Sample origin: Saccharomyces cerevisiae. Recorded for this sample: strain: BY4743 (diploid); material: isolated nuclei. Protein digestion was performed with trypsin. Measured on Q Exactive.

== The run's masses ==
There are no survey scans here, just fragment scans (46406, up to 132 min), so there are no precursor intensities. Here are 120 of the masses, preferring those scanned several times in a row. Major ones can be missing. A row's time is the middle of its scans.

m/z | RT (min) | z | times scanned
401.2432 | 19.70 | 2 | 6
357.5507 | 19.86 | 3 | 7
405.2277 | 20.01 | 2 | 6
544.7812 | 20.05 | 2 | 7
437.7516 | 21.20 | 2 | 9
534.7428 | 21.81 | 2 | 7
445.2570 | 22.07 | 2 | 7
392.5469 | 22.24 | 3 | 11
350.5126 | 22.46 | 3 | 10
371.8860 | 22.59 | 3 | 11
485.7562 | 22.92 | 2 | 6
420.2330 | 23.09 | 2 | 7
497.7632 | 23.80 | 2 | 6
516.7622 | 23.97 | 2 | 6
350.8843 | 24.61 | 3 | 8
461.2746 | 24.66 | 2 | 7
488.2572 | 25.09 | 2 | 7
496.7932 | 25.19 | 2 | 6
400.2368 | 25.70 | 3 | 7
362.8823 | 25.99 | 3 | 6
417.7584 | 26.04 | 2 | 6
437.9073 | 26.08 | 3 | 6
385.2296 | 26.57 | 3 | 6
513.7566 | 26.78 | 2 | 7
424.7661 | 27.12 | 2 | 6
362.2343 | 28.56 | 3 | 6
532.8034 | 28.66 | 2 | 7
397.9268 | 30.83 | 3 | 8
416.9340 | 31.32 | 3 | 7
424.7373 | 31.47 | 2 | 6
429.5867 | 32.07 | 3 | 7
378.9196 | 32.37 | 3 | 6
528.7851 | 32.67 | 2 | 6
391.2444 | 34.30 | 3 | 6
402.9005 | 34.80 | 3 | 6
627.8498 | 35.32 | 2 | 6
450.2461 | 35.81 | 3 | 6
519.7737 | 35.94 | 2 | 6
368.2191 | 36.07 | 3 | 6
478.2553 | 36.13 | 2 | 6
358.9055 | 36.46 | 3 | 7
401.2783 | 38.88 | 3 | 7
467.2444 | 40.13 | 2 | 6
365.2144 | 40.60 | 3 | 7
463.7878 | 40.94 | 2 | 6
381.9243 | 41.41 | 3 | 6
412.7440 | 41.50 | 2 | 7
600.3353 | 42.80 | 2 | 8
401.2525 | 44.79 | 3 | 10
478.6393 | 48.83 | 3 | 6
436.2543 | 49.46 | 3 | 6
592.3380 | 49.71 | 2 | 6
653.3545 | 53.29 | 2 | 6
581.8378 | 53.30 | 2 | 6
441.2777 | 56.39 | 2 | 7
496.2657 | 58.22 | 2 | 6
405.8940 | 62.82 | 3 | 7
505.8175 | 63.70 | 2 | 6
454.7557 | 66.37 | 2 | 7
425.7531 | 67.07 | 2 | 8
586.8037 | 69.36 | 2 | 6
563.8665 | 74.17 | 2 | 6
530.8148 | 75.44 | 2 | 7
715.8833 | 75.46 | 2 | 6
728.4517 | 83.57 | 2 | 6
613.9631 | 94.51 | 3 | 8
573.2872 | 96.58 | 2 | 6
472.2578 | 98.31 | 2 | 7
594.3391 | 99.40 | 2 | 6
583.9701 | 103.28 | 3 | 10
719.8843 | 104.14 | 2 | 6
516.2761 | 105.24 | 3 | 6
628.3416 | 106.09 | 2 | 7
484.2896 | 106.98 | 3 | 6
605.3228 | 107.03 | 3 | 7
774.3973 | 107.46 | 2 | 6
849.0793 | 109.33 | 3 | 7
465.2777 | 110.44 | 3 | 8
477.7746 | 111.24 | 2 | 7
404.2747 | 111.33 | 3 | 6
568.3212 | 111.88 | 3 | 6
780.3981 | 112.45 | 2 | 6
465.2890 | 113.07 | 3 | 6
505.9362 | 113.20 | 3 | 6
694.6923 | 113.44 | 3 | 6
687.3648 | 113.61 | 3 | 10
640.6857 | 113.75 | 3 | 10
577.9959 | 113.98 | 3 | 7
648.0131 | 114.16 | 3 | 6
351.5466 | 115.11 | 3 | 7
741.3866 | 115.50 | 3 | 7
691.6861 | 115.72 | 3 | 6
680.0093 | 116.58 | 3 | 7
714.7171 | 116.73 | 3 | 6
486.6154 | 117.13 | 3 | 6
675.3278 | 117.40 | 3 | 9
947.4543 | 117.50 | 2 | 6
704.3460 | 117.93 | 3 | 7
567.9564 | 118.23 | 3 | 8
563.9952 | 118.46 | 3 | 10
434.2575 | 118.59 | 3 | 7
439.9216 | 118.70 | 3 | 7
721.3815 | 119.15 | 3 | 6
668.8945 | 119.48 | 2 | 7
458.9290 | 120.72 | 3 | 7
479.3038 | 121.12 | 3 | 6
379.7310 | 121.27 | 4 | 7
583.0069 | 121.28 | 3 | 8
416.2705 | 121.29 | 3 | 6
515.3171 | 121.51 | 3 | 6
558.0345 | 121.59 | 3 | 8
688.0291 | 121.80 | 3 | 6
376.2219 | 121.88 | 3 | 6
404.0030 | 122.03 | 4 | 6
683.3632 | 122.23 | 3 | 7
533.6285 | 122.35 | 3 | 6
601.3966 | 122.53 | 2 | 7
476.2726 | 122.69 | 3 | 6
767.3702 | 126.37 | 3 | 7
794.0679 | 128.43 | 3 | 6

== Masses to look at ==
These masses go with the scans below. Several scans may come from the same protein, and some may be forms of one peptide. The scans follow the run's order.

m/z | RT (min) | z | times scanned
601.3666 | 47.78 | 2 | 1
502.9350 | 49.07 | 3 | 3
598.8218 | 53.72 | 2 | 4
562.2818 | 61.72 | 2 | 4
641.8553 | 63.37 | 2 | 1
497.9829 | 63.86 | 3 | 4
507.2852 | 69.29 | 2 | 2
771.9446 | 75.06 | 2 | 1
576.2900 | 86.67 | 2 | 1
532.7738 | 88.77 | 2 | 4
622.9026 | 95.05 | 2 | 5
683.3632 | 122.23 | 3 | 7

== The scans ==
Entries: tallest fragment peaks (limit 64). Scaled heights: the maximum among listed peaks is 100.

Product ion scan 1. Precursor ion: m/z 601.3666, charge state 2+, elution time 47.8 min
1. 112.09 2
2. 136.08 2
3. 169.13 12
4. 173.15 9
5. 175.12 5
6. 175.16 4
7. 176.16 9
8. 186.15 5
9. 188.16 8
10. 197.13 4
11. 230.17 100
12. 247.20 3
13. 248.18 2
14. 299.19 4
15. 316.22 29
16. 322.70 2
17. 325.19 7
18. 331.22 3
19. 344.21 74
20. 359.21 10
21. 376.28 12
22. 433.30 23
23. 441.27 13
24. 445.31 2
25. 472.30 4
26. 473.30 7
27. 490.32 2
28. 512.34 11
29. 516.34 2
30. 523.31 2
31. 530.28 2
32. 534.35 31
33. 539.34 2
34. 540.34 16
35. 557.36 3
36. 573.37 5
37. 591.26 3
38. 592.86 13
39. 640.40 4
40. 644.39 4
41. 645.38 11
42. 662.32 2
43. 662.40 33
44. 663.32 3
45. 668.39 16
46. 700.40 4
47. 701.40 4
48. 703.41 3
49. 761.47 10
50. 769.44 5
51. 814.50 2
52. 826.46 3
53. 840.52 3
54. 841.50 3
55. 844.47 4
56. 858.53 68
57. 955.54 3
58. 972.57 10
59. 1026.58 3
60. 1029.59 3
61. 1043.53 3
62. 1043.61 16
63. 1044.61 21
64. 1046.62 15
Fragment annotation: {"376.28": "y1", "433.30": "y2", "534.35": "y3", "662.40": "y4", "761.47": "y5", "858.53": "y6", "344.21": "b1", "441.27": "b2", "540.34": "b3", "668.39": "b4", "769.44": "b5", "826.46": "b6", "516.34": "y3-H2O", "644.39": "y4-H2O", "645.38": "y4-NH3", "322.70": "y4-H2O++", "840.52": "y6-H2O", "841.50": "y6-NH3", "523.31": "b3-NH3", "316.22": "a1", "512.34": "a3", "640.40": "a4", "592.86": "parent-NH3++", "169.13": "int(PV-CO)", "197.13": "int(PV)", "325.19": "int(PVQ)", "230.17": "intact tag"}
Best match: (tmt)-NPVQTGK(tmt)
P(correct): 99%
Protein: Reticulon-like protein 1 (RTN1, Q04947)

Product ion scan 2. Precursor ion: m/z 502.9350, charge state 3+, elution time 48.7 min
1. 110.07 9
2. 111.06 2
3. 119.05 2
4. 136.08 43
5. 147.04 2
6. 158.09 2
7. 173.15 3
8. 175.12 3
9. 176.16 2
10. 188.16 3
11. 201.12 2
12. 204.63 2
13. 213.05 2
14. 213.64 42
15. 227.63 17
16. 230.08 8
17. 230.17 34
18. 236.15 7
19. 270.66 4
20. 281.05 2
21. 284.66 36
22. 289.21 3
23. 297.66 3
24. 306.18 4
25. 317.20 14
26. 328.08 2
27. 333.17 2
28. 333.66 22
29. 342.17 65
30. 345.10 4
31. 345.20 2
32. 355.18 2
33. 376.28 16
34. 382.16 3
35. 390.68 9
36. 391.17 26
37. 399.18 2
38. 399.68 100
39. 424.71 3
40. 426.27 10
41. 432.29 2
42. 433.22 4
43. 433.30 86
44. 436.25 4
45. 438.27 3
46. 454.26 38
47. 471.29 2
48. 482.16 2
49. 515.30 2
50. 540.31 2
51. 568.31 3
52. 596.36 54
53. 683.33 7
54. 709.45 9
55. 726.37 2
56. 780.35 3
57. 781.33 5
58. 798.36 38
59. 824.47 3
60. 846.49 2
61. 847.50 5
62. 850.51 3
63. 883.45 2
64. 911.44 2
Fragment annotation: {"376.28": "y1", "433.30": "y2", "596.36": "y3", "709.45": "y4", "824.47": "y5", "317.20": "b1", "454.26": "b2", "227.63": "b2++", "568.31": "b3", "284.66": "b3++", "683.33": "b4", "342.17": "b4++", "798.36": "b5", "399.68": "b5++", "911.44": "b6", "436.25": "b2-H2O", "333.17": "b4-H2O++", "333.66": "b4-NH3++", "780.35": "b5-H2O", "781.33": "b5-NH3", "390.68": "b5-H2O++", "391.17": "b5-NH3++", "289.21": "a1", "426.27": "a2", "540.31": "a3", "883.45": "a6", "230.08": "int(ND)", "345.10": "int(NDD)", "482.16": "int(HNDD)", "110.07": "Imm-H", "136.08": "Imm-Y", "230.17": "intact tag"}
Best match: (tmt)-SHNDDLYGK(tmt)
P(correct): 99%
Protein: Large ribosomal subunit protein uL1A (RPL1A, P0CX43)

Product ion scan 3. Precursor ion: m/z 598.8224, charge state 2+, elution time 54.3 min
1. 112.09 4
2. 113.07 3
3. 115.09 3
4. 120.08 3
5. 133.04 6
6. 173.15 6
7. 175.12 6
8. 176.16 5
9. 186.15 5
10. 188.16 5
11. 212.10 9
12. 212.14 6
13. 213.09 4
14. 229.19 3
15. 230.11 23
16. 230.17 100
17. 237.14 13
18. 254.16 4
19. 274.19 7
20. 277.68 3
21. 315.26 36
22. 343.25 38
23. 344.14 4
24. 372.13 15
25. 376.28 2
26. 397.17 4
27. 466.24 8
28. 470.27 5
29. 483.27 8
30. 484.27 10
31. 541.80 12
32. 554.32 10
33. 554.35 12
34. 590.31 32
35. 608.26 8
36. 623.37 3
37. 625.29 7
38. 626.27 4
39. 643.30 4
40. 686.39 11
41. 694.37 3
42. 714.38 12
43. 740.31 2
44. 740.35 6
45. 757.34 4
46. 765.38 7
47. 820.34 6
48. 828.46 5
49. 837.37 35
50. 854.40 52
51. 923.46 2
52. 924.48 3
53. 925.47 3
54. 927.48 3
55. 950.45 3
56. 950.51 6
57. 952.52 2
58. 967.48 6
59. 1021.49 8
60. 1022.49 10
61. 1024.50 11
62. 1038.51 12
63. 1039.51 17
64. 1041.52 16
Fragment annotation: {"230.11": "y2", "483.27": "y4", "643.30": "y5", "757.34": "y6", "854.40": "y7", "343.25": "b1", "554.35": "b3", "714.38": "b4", "484.27": "b6++", "212.10": "y2-H2O", "213.09": "y2-NH3", "466.24": "y4-NH3", "626.27": "y5-NH3", "740.31": "y6-NH3", "837.37": "y7-NH3", "950.51": "b6-NH3", "315.26": "a1", "686.39": "a4", "590.31": "parent-NH3++", "254.16": "int(PR)", "372.13": "int(PNC(cam))", "625.29": "int(PNC(cam)PR)", "112.09": "Imm-R-NH3", "133.04": "Imm-C(cam)", "230.17": "intact tag"}
Best match: (tmt)-LPNC(cam)PRPN
P(correct): 99%
Protein: Large ribosomal subunit protein uL1A (RPL1A, P0CX43)

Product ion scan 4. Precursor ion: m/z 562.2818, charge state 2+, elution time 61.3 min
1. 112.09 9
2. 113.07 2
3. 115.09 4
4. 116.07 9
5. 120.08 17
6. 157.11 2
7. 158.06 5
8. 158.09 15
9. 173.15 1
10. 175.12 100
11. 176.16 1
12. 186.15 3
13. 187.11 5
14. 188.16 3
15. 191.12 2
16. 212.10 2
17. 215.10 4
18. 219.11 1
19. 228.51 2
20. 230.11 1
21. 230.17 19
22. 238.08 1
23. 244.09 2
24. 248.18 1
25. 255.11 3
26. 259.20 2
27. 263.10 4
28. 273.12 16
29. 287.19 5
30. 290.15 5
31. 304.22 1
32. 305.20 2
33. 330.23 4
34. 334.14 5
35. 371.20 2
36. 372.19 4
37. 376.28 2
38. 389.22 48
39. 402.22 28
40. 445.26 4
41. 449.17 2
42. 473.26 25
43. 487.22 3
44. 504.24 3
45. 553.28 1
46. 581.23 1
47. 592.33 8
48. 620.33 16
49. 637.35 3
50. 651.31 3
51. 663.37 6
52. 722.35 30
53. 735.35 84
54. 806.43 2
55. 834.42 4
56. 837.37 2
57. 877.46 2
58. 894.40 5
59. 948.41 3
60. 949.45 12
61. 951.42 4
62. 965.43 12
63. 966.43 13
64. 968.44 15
Fragment annotation: {"175.12": "y1", "290.15": "y2", "389.22": "y3", "504.24": "y4", "651.31": "y5", "722.35": "y6", "837.37": "y7", "287.19": "b1", "402.22": "b2", "473.26": "b3", "620.33": "b4", "735.35": "b5", "834.42": "b6", "949.45": "b7", "157.11": "y1-H2O", "158.09": "y1-NH3", "273.12": "y2-NH3", "371.20": "y3-H2O", "372.19": "y3-NH3", "487.22": "y4-NH3", "259.20": "a1", "445.26": "a3", "592.33": "a4", "806.43": "a6", "553.28": "parent-H2O++", "187.11": "int(DV-CO)", "191.12": "int(AF-CO)", "215.10": "int(DV)", "219.11": "int(AF)", "263.10": "int(FD)", "334.14": "int(DAF)", "449.17": "int(DAFD)", "112.09": "Imm-R-NH3", "120.08": "Imm-F", "230.17": "intact tag"}
Best match: (tmt)-GDAFDVDR
P(correct): 99%
Protein: Large ribosomal subunit protein uL1A (RPL1A, P0CX43)

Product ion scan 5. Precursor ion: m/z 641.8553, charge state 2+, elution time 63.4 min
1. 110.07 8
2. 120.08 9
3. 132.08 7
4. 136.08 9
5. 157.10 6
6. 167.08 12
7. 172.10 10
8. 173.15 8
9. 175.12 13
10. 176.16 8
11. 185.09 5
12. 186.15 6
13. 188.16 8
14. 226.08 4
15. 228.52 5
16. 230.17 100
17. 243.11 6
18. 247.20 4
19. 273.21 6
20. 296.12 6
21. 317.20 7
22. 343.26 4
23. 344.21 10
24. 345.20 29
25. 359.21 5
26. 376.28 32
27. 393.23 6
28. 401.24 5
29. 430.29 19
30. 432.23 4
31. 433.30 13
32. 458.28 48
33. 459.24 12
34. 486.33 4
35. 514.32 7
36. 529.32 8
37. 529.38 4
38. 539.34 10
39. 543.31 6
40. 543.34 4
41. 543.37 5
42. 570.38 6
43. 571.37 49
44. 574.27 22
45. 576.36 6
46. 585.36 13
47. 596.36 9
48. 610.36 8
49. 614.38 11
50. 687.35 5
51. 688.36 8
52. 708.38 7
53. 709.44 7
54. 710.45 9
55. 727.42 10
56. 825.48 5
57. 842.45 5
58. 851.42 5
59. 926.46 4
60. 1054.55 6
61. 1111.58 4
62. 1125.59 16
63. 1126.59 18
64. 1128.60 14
Compared with scan 2, the neutral mass is about 224.09 Da lighter. Recurring here: scan 2's y1, y2, y3 and y4. Moved by the same mass: scan 2's b3 to 344.21 (b1 here), b4 to 459.24 (b2 here), b5 to 574.27 (b3 here), b6 to 687.35 (b4 here).
Fragment annotation: {"376.28": "y1", "433.30": "y2", "596.36": "y3", "709.44": "y4", "344.21": "b1", "459.24": "b2", "574.27": "b3", "687.35": "b4", "136.08": "Imm-Y", "230.17": "intact tag"}
Best match: (tmt)-NDDLYGK(tmt)
P(correct): 99%
Protein: Large ribosomal subunit protein uL1A (RPL1A, P0CX43)

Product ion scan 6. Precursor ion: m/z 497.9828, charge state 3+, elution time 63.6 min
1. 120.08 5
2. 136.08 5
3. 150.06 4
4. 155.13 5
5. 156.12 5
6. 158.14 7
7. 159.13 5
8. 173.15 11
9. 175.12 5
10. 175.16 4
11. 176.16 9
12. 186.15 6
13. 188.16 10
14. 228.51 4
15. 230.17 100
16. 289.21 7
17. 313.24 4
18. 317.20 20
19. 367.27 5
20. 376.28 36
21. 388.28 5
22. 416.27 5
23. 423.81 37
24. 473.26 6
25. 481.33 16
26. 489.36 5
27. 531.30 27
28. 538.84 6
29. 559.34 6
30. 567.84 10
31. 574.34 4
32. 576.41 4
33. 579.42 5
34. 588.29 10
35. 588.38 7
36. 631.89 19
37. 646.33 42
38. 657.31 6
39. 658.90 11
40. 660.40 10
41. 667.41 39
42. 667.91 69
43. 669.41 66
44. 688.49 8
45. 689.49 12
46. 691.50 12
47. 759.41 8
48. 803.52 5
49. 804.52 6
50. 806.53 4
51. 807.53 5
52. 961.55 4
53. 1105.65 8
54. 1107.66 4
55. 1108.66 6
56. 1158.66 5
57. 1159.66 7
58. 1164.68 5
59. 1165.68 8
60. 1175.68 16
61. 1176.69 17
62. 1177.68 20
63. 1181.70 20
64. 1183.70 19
Fragment annotation: {"376.28": "y1", "367.27": "y2++", "423.81": "y3++", "481.33": "y4++", "538.84": "y5++", "588.38": "y6++", "317.20": "b1", "416.27": "b2", "531.30": "b3", "646.33": "b4", "759.41": "b5", "289.21": "a1", "388.28": "a2", "230.17": "intact tag"}
Best match: (tmt)-SVDDLK(tmt)K(tmt)
P(correct): 99%
Protein: Large ribosomal subunit protein uL1A (RPL1A, P0CX43) (or a close relative)

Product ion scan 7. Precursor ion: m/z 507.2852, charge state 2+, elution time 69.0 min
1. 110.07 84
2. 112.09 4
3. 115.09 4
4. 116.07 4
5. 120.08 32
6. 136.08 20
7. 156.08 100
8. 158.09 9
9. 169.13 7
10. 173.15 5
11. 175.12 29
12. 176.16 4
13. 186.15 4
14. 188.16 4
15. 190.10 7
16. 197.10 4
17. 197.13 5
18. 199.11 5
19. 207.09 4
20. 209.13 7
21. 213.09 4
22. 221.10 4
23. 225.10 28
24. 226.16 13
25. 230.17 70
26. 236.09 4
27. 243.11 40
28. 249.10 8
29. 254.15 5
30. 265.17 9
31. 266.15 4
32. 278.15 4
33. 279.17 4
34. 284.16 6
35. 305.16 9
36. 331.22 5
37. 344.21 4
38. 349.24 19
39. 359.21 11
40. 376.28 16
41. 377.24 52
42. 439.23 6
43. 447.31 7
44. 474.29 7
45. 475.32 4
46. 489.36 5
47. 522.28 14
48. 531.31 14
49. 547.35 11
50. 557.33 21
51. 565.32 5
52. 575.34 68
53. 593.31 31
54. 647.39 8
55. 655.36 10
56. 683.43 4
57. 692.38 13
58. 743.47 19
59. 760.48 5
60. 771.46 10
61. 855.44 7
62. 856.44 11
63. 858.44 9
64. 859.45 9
Fragment annotation: {"156.08": "y1", "243.11": "y2", "439.23": "y4", "377.24": "b1", "474.29": "b2", "575.34": "b3", "771.46": "b5", "225.10": "y2-H2O", "557.33": "b3-H2O", "349.24": "a1", "547.35": "a3", "743.47": "a5", "169.13": "int(PV-CO)", "197.13": "int(PV)", "199.11": "int(PT)", "266.15": "int(PVS-H2O)", "284.16": "int(PVS)", "110.07": "Imm-H", "120.08": "Imm-F", "230.17": "intact tag"}
Best match: (tmt)-FPTPVSH
P(correct): 90%
Protein: Large ribosomal subunit protein uL1A (RPL1A, P0CX43)

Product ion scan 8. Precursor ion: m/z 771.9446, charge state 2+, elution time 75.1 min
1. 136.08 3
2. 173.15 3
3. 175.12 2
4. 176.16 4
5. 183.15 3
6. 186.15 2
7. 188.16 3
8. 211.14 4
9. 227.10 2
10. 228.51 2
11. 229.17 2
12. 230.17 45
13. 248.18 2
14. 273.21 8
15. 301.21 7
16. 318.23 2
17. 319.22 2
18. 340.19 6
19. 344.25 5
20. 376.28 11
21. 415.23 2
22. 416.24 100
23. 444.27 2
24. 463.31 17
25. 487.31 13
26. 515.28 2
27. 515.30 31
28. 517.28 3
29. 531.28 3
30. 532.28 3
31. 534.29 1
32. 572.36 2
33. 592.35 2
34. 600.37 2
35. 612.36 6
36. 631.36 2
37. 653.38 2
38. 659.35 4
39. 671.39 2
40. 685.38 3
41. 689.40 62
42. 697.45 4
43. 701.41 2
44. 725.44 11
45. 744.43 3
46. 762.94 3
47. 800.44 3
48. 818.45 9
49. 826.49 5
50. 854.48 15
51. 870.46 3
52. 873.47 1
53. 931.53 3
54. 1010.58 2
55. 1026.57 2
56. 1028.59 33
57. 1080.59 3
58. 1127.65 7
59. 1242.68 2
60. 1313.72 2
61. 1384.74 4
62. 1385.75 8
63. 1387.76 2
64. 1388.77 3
Fragment annotation: {"376.28": "y1", "463.31": "y2", "592.35": "y3", "689.40": "y4", "818.45": "y5", "931.53": "y6", "1028.59": "y7", "1127.65": "y8", "1242.68": "y9", "301.21": "b1", "416.24": "b2", "515.30": "b3", "612.36": "b4", "725.44": "b5", "854.48": "b6", "1080.59": "b8", "671.39": "y4-H2O", "800.44": "y5-H2O", "1010.58": "y7-H2O", "273.21": "a1", "487.31": "a3", "697.45": "a5", "826.49": "a6", "762.94": "parent-H2O++", "183.15": "int(PL-CO)", "211.14": "int(PL)", "227.10": "int(EP)", "340.19": "int(PLE)", "230.17": "intact tag"}
Best match: (tmt)-ADVPLEPESK(tmt)
P(correct): 99%
Protein: Reticulon-like protein 1 (RTN1, Q04947)

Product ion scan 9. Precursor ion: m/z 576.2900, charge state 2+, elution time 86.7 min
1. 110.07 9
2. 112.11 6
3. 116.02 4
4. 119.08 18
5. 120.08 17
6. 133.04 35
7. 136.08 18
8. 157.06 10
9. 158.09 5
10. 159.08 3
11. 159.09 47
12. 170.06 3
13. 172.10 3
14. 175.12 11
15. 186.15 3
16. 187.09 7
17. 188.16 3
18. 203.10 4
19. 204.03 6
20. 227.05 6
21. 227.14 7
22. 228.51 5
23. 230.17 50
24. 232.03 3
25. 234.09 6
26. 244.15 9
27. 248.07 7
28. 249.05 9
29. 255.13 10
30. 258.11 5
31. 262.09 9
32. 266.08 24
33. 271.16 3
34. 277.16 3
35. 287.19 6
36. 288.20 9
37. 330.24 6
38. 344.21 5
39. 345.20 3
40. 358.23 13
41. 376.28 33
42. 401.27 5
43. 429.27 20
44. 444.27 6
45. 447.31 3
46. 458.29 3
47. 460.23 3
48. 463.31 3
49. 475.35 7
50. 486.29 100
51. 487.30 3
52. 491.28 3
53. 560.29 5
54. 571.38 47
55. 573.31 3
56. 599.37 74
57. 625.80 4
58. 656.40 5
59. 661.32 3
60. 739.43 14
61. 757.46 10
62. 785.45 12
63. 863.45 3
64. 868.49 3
Fragment annotation: {"266.08": "y2", "287.19": "b1", "358.23": "b2", "429.27": "b3", "486.29": "b4", "599.37": "b5", "785.45": "b6", "248.07": "y2-H2O", "868.49": "b7-H2O", "330.24": "a2", "401.27": "a3", "458.29": "a4", "571.38": "a5", "757.46": "a6", "234.09": "int(TC(cam)-CO)", "262.09": "int(TC(cam))", "133.04": "Imm-C(cam)", "159.09": "Imm-W", "230.17": "intact tag"}
Best match: (tmt)-GAAGIWTC(cam)S
P(correct): 99%
Protein: Large ribosomal subunit protein eL43A (RPL43A, P0CX25)

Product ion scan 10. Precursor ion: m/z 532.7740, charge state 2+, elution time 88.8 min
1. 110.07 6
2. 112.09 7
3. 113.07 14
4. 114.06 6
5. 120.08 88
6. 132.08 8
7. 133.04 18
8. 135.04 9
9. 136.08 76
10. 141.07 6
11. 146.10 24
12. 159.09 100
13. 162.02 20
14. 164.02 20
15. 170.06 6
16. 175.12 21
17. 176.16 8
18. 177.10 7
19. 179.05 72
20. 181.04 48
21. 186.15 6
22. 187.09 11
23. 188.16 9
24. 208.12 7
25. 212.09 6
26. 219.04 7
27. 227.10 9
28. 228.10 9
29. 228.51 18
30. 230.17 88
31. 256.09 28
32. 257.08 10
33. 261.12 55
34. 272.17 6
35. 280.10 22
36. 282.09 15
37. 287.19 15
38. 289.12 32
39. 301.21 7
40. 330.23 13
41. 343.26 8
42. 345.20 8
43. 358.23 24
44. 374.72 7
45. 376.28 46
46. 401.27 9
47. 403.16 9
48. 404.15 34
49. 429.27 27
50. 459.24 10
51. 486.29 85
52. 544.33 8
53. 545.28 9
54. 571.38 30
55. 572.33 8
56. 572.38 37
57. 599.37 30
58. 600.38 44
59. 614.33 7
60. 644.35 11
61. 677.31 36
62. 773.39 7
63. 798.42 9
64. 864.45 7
Relative to scan 9, the neutral mass is about 87.03 Da lighter. Shared peaks include that scan's b1, b2, b3, b4 and b5. Moved by the same mass: that scan's y2 to 179.05 (y1 here).
Fragment annotation: {"179.05": "y1", "280.10": "y2", "287.19": "b1", "358.23": "b2", "429.27": "b3", "486.29": "b4", "599.37": "b5", "330.23": "a2", "401.27": "a3", "571.38": "a5", "133.04": "Imm-C(cam)", "159.09": "Imm-W", "230.17": "intact tag"}
Best match: (tmt)-GAAGIWTC(cam)
P(correct): 99%
Protein: Large ribosomal subunit protein eL43A (RPL43A, P0CX25)

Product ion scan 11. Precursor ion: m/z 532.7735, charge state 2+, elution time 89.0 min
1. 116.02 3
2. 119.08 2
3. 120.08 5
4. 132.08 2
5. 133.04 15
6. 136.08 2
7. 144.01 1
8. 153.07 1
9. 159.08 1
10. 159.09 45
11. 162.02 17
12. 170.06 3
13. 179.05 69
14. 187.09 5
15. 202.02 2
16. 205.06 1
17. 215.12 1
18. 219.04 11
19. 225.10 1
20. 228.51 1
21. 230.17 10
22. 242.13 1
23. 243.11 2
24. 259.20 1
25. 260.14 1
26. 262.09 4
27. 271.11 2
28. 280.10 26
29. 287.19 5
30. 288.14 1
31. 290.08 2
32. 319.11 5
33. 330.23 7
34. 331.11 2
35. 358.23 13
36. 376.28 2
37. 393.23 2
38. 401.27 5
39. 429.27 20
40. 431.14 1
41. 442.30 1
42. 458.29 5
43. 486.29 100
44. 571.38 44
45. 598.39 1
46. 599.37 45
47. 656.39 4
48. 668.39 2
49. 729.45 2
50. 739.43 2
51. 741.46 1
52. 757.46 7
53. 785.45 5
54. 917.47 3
Same precursor as scan 10 and at about the same time. Shared peaks include scan 10's b1, b2, b3, b4, b5, y1 and y2.
Fragment annotation: {"179.05": "y1", "280.10": "y2", "287.19": "b1", "358.23": "b2", "429.27": "b3", "486.29": "b4", "599.37": "b5", "785.45": "b6", "262.09": "y2-H2O", "259.20": "a1", "330.23": "a2", "401.27": "a3", "458.29": "a4", "571.38": "a5", "757.46": "a6", "260.14": "int(WT-CO)", "288.14": "int(WT)", "133.04": "Imm-C(cam)", "159.09": "Imm-W", "230.17": "intact tag"}
Best match: (tmt)-GAAGIWTC(cam)
P(correct): 99%
Protein: Large ribosomal subunit protein eL43A (RPL43A, P0CX25)

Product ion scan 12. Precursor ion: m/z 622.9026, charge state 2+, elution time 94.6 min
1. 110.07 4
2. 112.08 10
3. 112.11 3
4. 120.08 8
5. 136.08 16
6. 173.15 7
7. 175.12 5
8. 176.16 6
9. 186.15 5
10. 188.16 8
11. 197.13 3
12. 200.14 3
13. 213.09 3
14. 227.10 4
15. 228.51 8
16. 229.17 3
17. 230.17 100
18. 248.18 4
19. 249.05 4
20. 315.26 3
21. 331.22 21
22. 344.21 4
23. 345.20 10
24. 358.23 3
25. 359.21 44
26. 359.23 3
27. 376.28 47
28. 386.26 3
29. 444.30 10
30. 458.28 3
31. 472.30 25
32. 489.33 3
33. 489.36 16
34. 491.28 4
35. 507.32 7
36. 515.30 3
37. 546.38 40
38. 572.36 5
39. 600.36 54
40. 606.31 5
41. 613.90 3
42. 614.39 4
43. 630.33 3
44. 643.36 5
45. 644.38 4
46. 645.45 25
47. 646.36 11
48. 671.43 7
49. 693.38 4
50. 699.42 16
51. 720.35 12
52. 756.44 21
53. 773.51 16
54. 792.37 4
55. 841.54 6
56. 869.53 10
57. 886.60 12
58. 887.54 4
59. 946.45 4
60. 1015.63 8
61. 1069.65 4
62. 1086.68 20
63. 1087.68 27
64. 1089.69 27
Fragment annotation: {"376.28": "y1", "489.36": "y2", "546.38": "y3", "645.45": "y4", "773.51": "y5", "886.60": "y6", "359.21": "b1", "472.30": "b2", "600.36": "b3", "699.42": "b4", "756.44": "b5", "869.53": "b6", "331.22": "a1", "444.30": "a2", "572.36": "a3", "671.43": "a4", "841.54": "a6", "613.90": "parent-H2O++", "614.39": "parent-NH3++", "230.17": "intact tag"}
Best match: (tmt)-ELQVGLK(tmt)
P(correct): 99%
Protein: Large ribosomal subunit protein uL1A (RPL1A, P0CX43)

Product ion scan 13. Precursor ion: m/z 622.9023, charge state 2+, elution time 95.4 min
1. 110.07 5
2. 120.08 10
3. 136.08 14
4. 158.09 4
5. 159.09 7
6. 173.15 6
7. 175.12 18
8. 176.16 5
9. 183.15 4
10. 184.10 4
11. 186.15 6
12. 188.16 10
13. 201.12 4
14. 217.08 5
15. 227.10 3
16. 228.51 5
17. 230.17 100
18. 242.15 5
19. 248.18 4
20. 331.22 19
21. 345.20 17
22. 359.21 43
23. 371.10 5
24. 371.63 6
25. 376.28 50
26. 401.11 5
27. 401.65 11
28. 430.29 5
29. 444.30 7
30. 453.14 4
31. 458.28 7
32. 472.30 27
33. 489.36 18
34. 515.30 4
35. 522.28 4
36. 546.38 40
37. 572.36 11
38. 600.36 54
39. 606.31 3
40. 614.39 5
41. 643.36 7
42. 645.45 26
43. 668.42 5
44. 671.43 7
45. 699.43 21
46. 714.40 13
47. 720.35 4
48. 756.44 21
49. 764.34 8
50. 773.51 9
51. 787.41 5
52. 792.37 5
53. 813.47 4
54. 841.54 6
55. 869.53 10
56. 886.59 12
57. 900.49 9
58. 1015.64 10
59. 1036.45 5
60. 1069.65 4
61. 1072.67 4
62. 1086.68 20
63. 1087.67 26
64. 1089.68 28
The same precursor as scan 12. Recurring here: that scan's b5, b6, y1, y2, y3, y4, y5 and y6.
Fragment annotation: {"376.28": "y1", "489.36": "y2", "546.38": "y3", "645.45": "y4", "773.51": "y5", "886.59": "y6", "359.21": "b1", "472.30": "b2", "600.36": "b3", "699.43": "b4", "756.44": "b5", "869.53": "b6", "331.22": "a1", "444.30": "a2", "572.36": "a3", "671.43": "a4", "841.54": "a6", "614.39": "parent-NH3++", "242.15": "int(LQ)", "230.17": "intact tag"}
Best match: (tmt)-ELQVGLK(tmt)
P(correct): 99%
Protein: Large ribosomal subunit protein uL1A (RPL1A, P0CX43)

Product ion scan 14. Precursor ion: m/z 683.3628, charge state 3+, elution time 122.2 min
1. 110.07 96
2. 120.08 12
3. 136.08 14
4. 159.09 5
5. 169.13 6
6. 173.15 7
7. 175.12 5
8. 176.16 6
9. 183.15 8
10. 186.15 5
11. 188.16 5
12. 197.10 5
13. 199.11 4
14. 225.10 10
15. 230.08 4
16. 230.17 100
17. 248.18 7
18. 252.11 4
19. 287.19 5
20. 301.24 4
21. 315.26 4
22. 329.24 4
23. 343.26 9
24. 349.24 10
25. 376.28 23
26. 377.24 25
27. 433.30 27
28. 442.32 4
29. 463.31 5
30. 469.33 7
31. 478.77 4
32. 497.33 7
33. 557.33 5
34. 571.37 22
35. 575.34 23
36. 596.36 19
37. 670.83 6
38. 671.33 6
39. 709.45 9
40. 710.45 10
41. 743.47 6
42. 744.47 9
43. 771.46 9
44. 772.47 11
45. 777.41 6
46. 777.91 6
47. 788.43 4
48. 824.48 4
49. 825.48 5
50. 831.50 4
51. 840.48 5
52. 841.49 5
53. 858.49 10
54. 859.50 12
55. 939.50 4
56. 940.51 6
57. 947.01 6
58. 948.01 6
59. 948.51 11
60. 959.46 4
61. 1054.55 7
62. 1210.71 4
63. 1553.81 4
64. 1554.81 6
Relative to scan 2, the neutral mass is about 541.28 Da heavier. Shared peaks include scan 2's y1, y2, y3, y4 and y5. Shifted by that mass: that scan's b1 to 858.49 (b6 here).
Fragment annotation: {"376.28": "y1", "433.30": "y2", "596.36": "y3", "709.45": "y4", "824.48": "y5", "939.50": "y6", "377.24": "b1", "575.34": "b3", "771.46": "b5", "858.49": "b6", "557.33": "b3-H2O", "840.48": "b6-H2O", "349.24": "a1", "743.47": "a5", "197.10": "int(SH-CO)", "199.11": "int(PT)", "225.10": "int(SH)", "230.08": "int(ND)", "252.11": "int(HN)", "110.07": "Imm-H", "120.08": "Imm-F", "136.08": "Imm-Y", "230.17": "intact tag"}
Best match: (tmt)-FPTPVSHNDDLYGK(tmt)
P(correct): 99%
Protein: Large ribosomal subunit protein uL1A (RPL1A, P0CX43)

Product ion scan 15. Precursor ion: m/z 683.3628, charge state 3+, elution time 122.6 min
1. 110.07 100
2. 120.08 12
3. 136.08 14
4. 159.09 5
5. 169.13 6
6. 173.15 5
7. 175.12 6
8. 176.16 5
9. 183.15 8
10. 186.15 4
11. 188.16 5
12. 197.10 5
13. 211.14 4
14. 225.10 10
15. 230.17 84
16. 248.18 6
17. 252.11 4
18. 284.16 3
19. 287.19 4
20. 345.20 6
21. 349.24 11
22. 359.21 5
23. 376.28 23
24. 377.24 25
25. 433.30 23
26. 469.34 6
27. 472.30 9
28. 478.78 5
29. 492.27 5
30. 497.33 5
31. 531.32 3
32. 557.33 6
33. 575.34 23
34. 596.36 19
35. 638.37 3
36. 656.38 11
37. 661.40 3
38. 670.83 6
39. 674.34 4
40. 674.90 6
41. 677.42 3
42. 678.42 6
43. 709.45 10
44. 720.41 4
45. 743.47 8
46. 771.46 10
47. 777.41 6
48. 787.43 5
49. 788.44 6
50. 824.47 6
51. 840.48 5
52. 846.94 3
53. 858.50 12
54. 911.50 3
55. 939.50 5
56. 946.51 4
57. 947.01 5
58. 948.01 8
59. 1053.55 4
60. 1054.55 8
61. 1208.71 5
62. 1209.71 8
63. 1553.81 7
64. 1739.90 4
The same precursor as scan 14 and at about the same time. Shared peaks include that scan's b5, b6, y1, y2, y3, y4, y5 and y6.
Fragment annotation: {"376.28": "y1", "433.30": "y2", "596.36": "y3", "709.45": "y4", "824.47": "y5", "939.50": "y6", "1053.55": "y7", "377.24": "b1", "575.34": "b3", "771.46": "b5", "858.50": "b6", "557.33": "b3-H2O", "840.48": "b6-H2O", "349.24": "a1", "743.47": "a5", "197.10": "int(SH-CO)", "225.10": "int(SH)", "252.11": "int(HN)", "284.16": "int(PVS)", "110.07": "Imm-H", "120.08": "Imm-F", "136.08": "Imm-Y", "230.17": "intact tag"}
Best match: (tmt)-FPTPVSHNDDLYGK(tmt)
P(correct): 99%
Protein: Large ribosomal subunit protein uL1A (RPL1A, P0CX43)

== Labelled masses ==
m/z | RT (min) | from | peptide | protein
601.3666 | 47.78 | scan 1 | (tmt)-NPVQTGK(tmt) | RTN1
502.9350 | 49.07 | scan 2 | (tmt)-SHNDDLYGK(tmt) | RPL1A
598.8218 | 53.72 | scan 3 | (tmt)-LPNC(cam)PRPN | RPL1A
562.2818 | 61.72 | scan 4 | (tmt)-GDAFDVDR | RPL1A
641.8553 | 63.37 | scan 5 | (tmt)-NDDLYGK(tmt) | RPL1A
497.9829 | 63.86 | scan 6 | (tmt)-SVDDLK(tmt)K(tmt) | RPL1A (or a close relative)
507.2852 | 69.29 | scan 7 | (tmt)-FPTPVSH | RPL1A
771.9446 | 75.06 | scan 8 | (tmt)-ADVPLEPESK(tmt) | RTN1
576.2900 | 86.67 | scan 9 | (tmt)-GAAGIWTC(cam)S | RPL43A
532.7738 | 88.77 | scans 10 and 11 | (tmt)-GAAGIWTC(cam) | RPL43A
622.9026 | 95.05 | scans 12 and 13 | (tmt)-ELQVGLK(tmt) | RPL1A
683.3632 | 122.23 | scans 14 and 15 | (tmt)-FPTPVSHNDDLYGK(tmt) | RPL1A

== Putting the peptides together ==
- Scans 1 and 8: 2 peptides of Reticulon-like protein 1 (RTN1, Q04947). These scans cover residues 28-34 and 238-247 of its 295 residues.
- Scans 2, 3, 4, 5, 6, 7, 12, 13, 14 and 15: 8 peptides of Large ribosomal subunit protein uL1A (RPL1A, P0CX43). These scans cover residues 33-39, 55-62, 69-76, 86-92 and 134-147 of its 217 residues. 1 of the peptides could also come from a close relative.
- Scans 9, 10 and 11: 2 peptides of Large ribosomal subunit protein eL43A (RPL43A, P0CX25). These scans cover residues 50-58 of its 92 residues.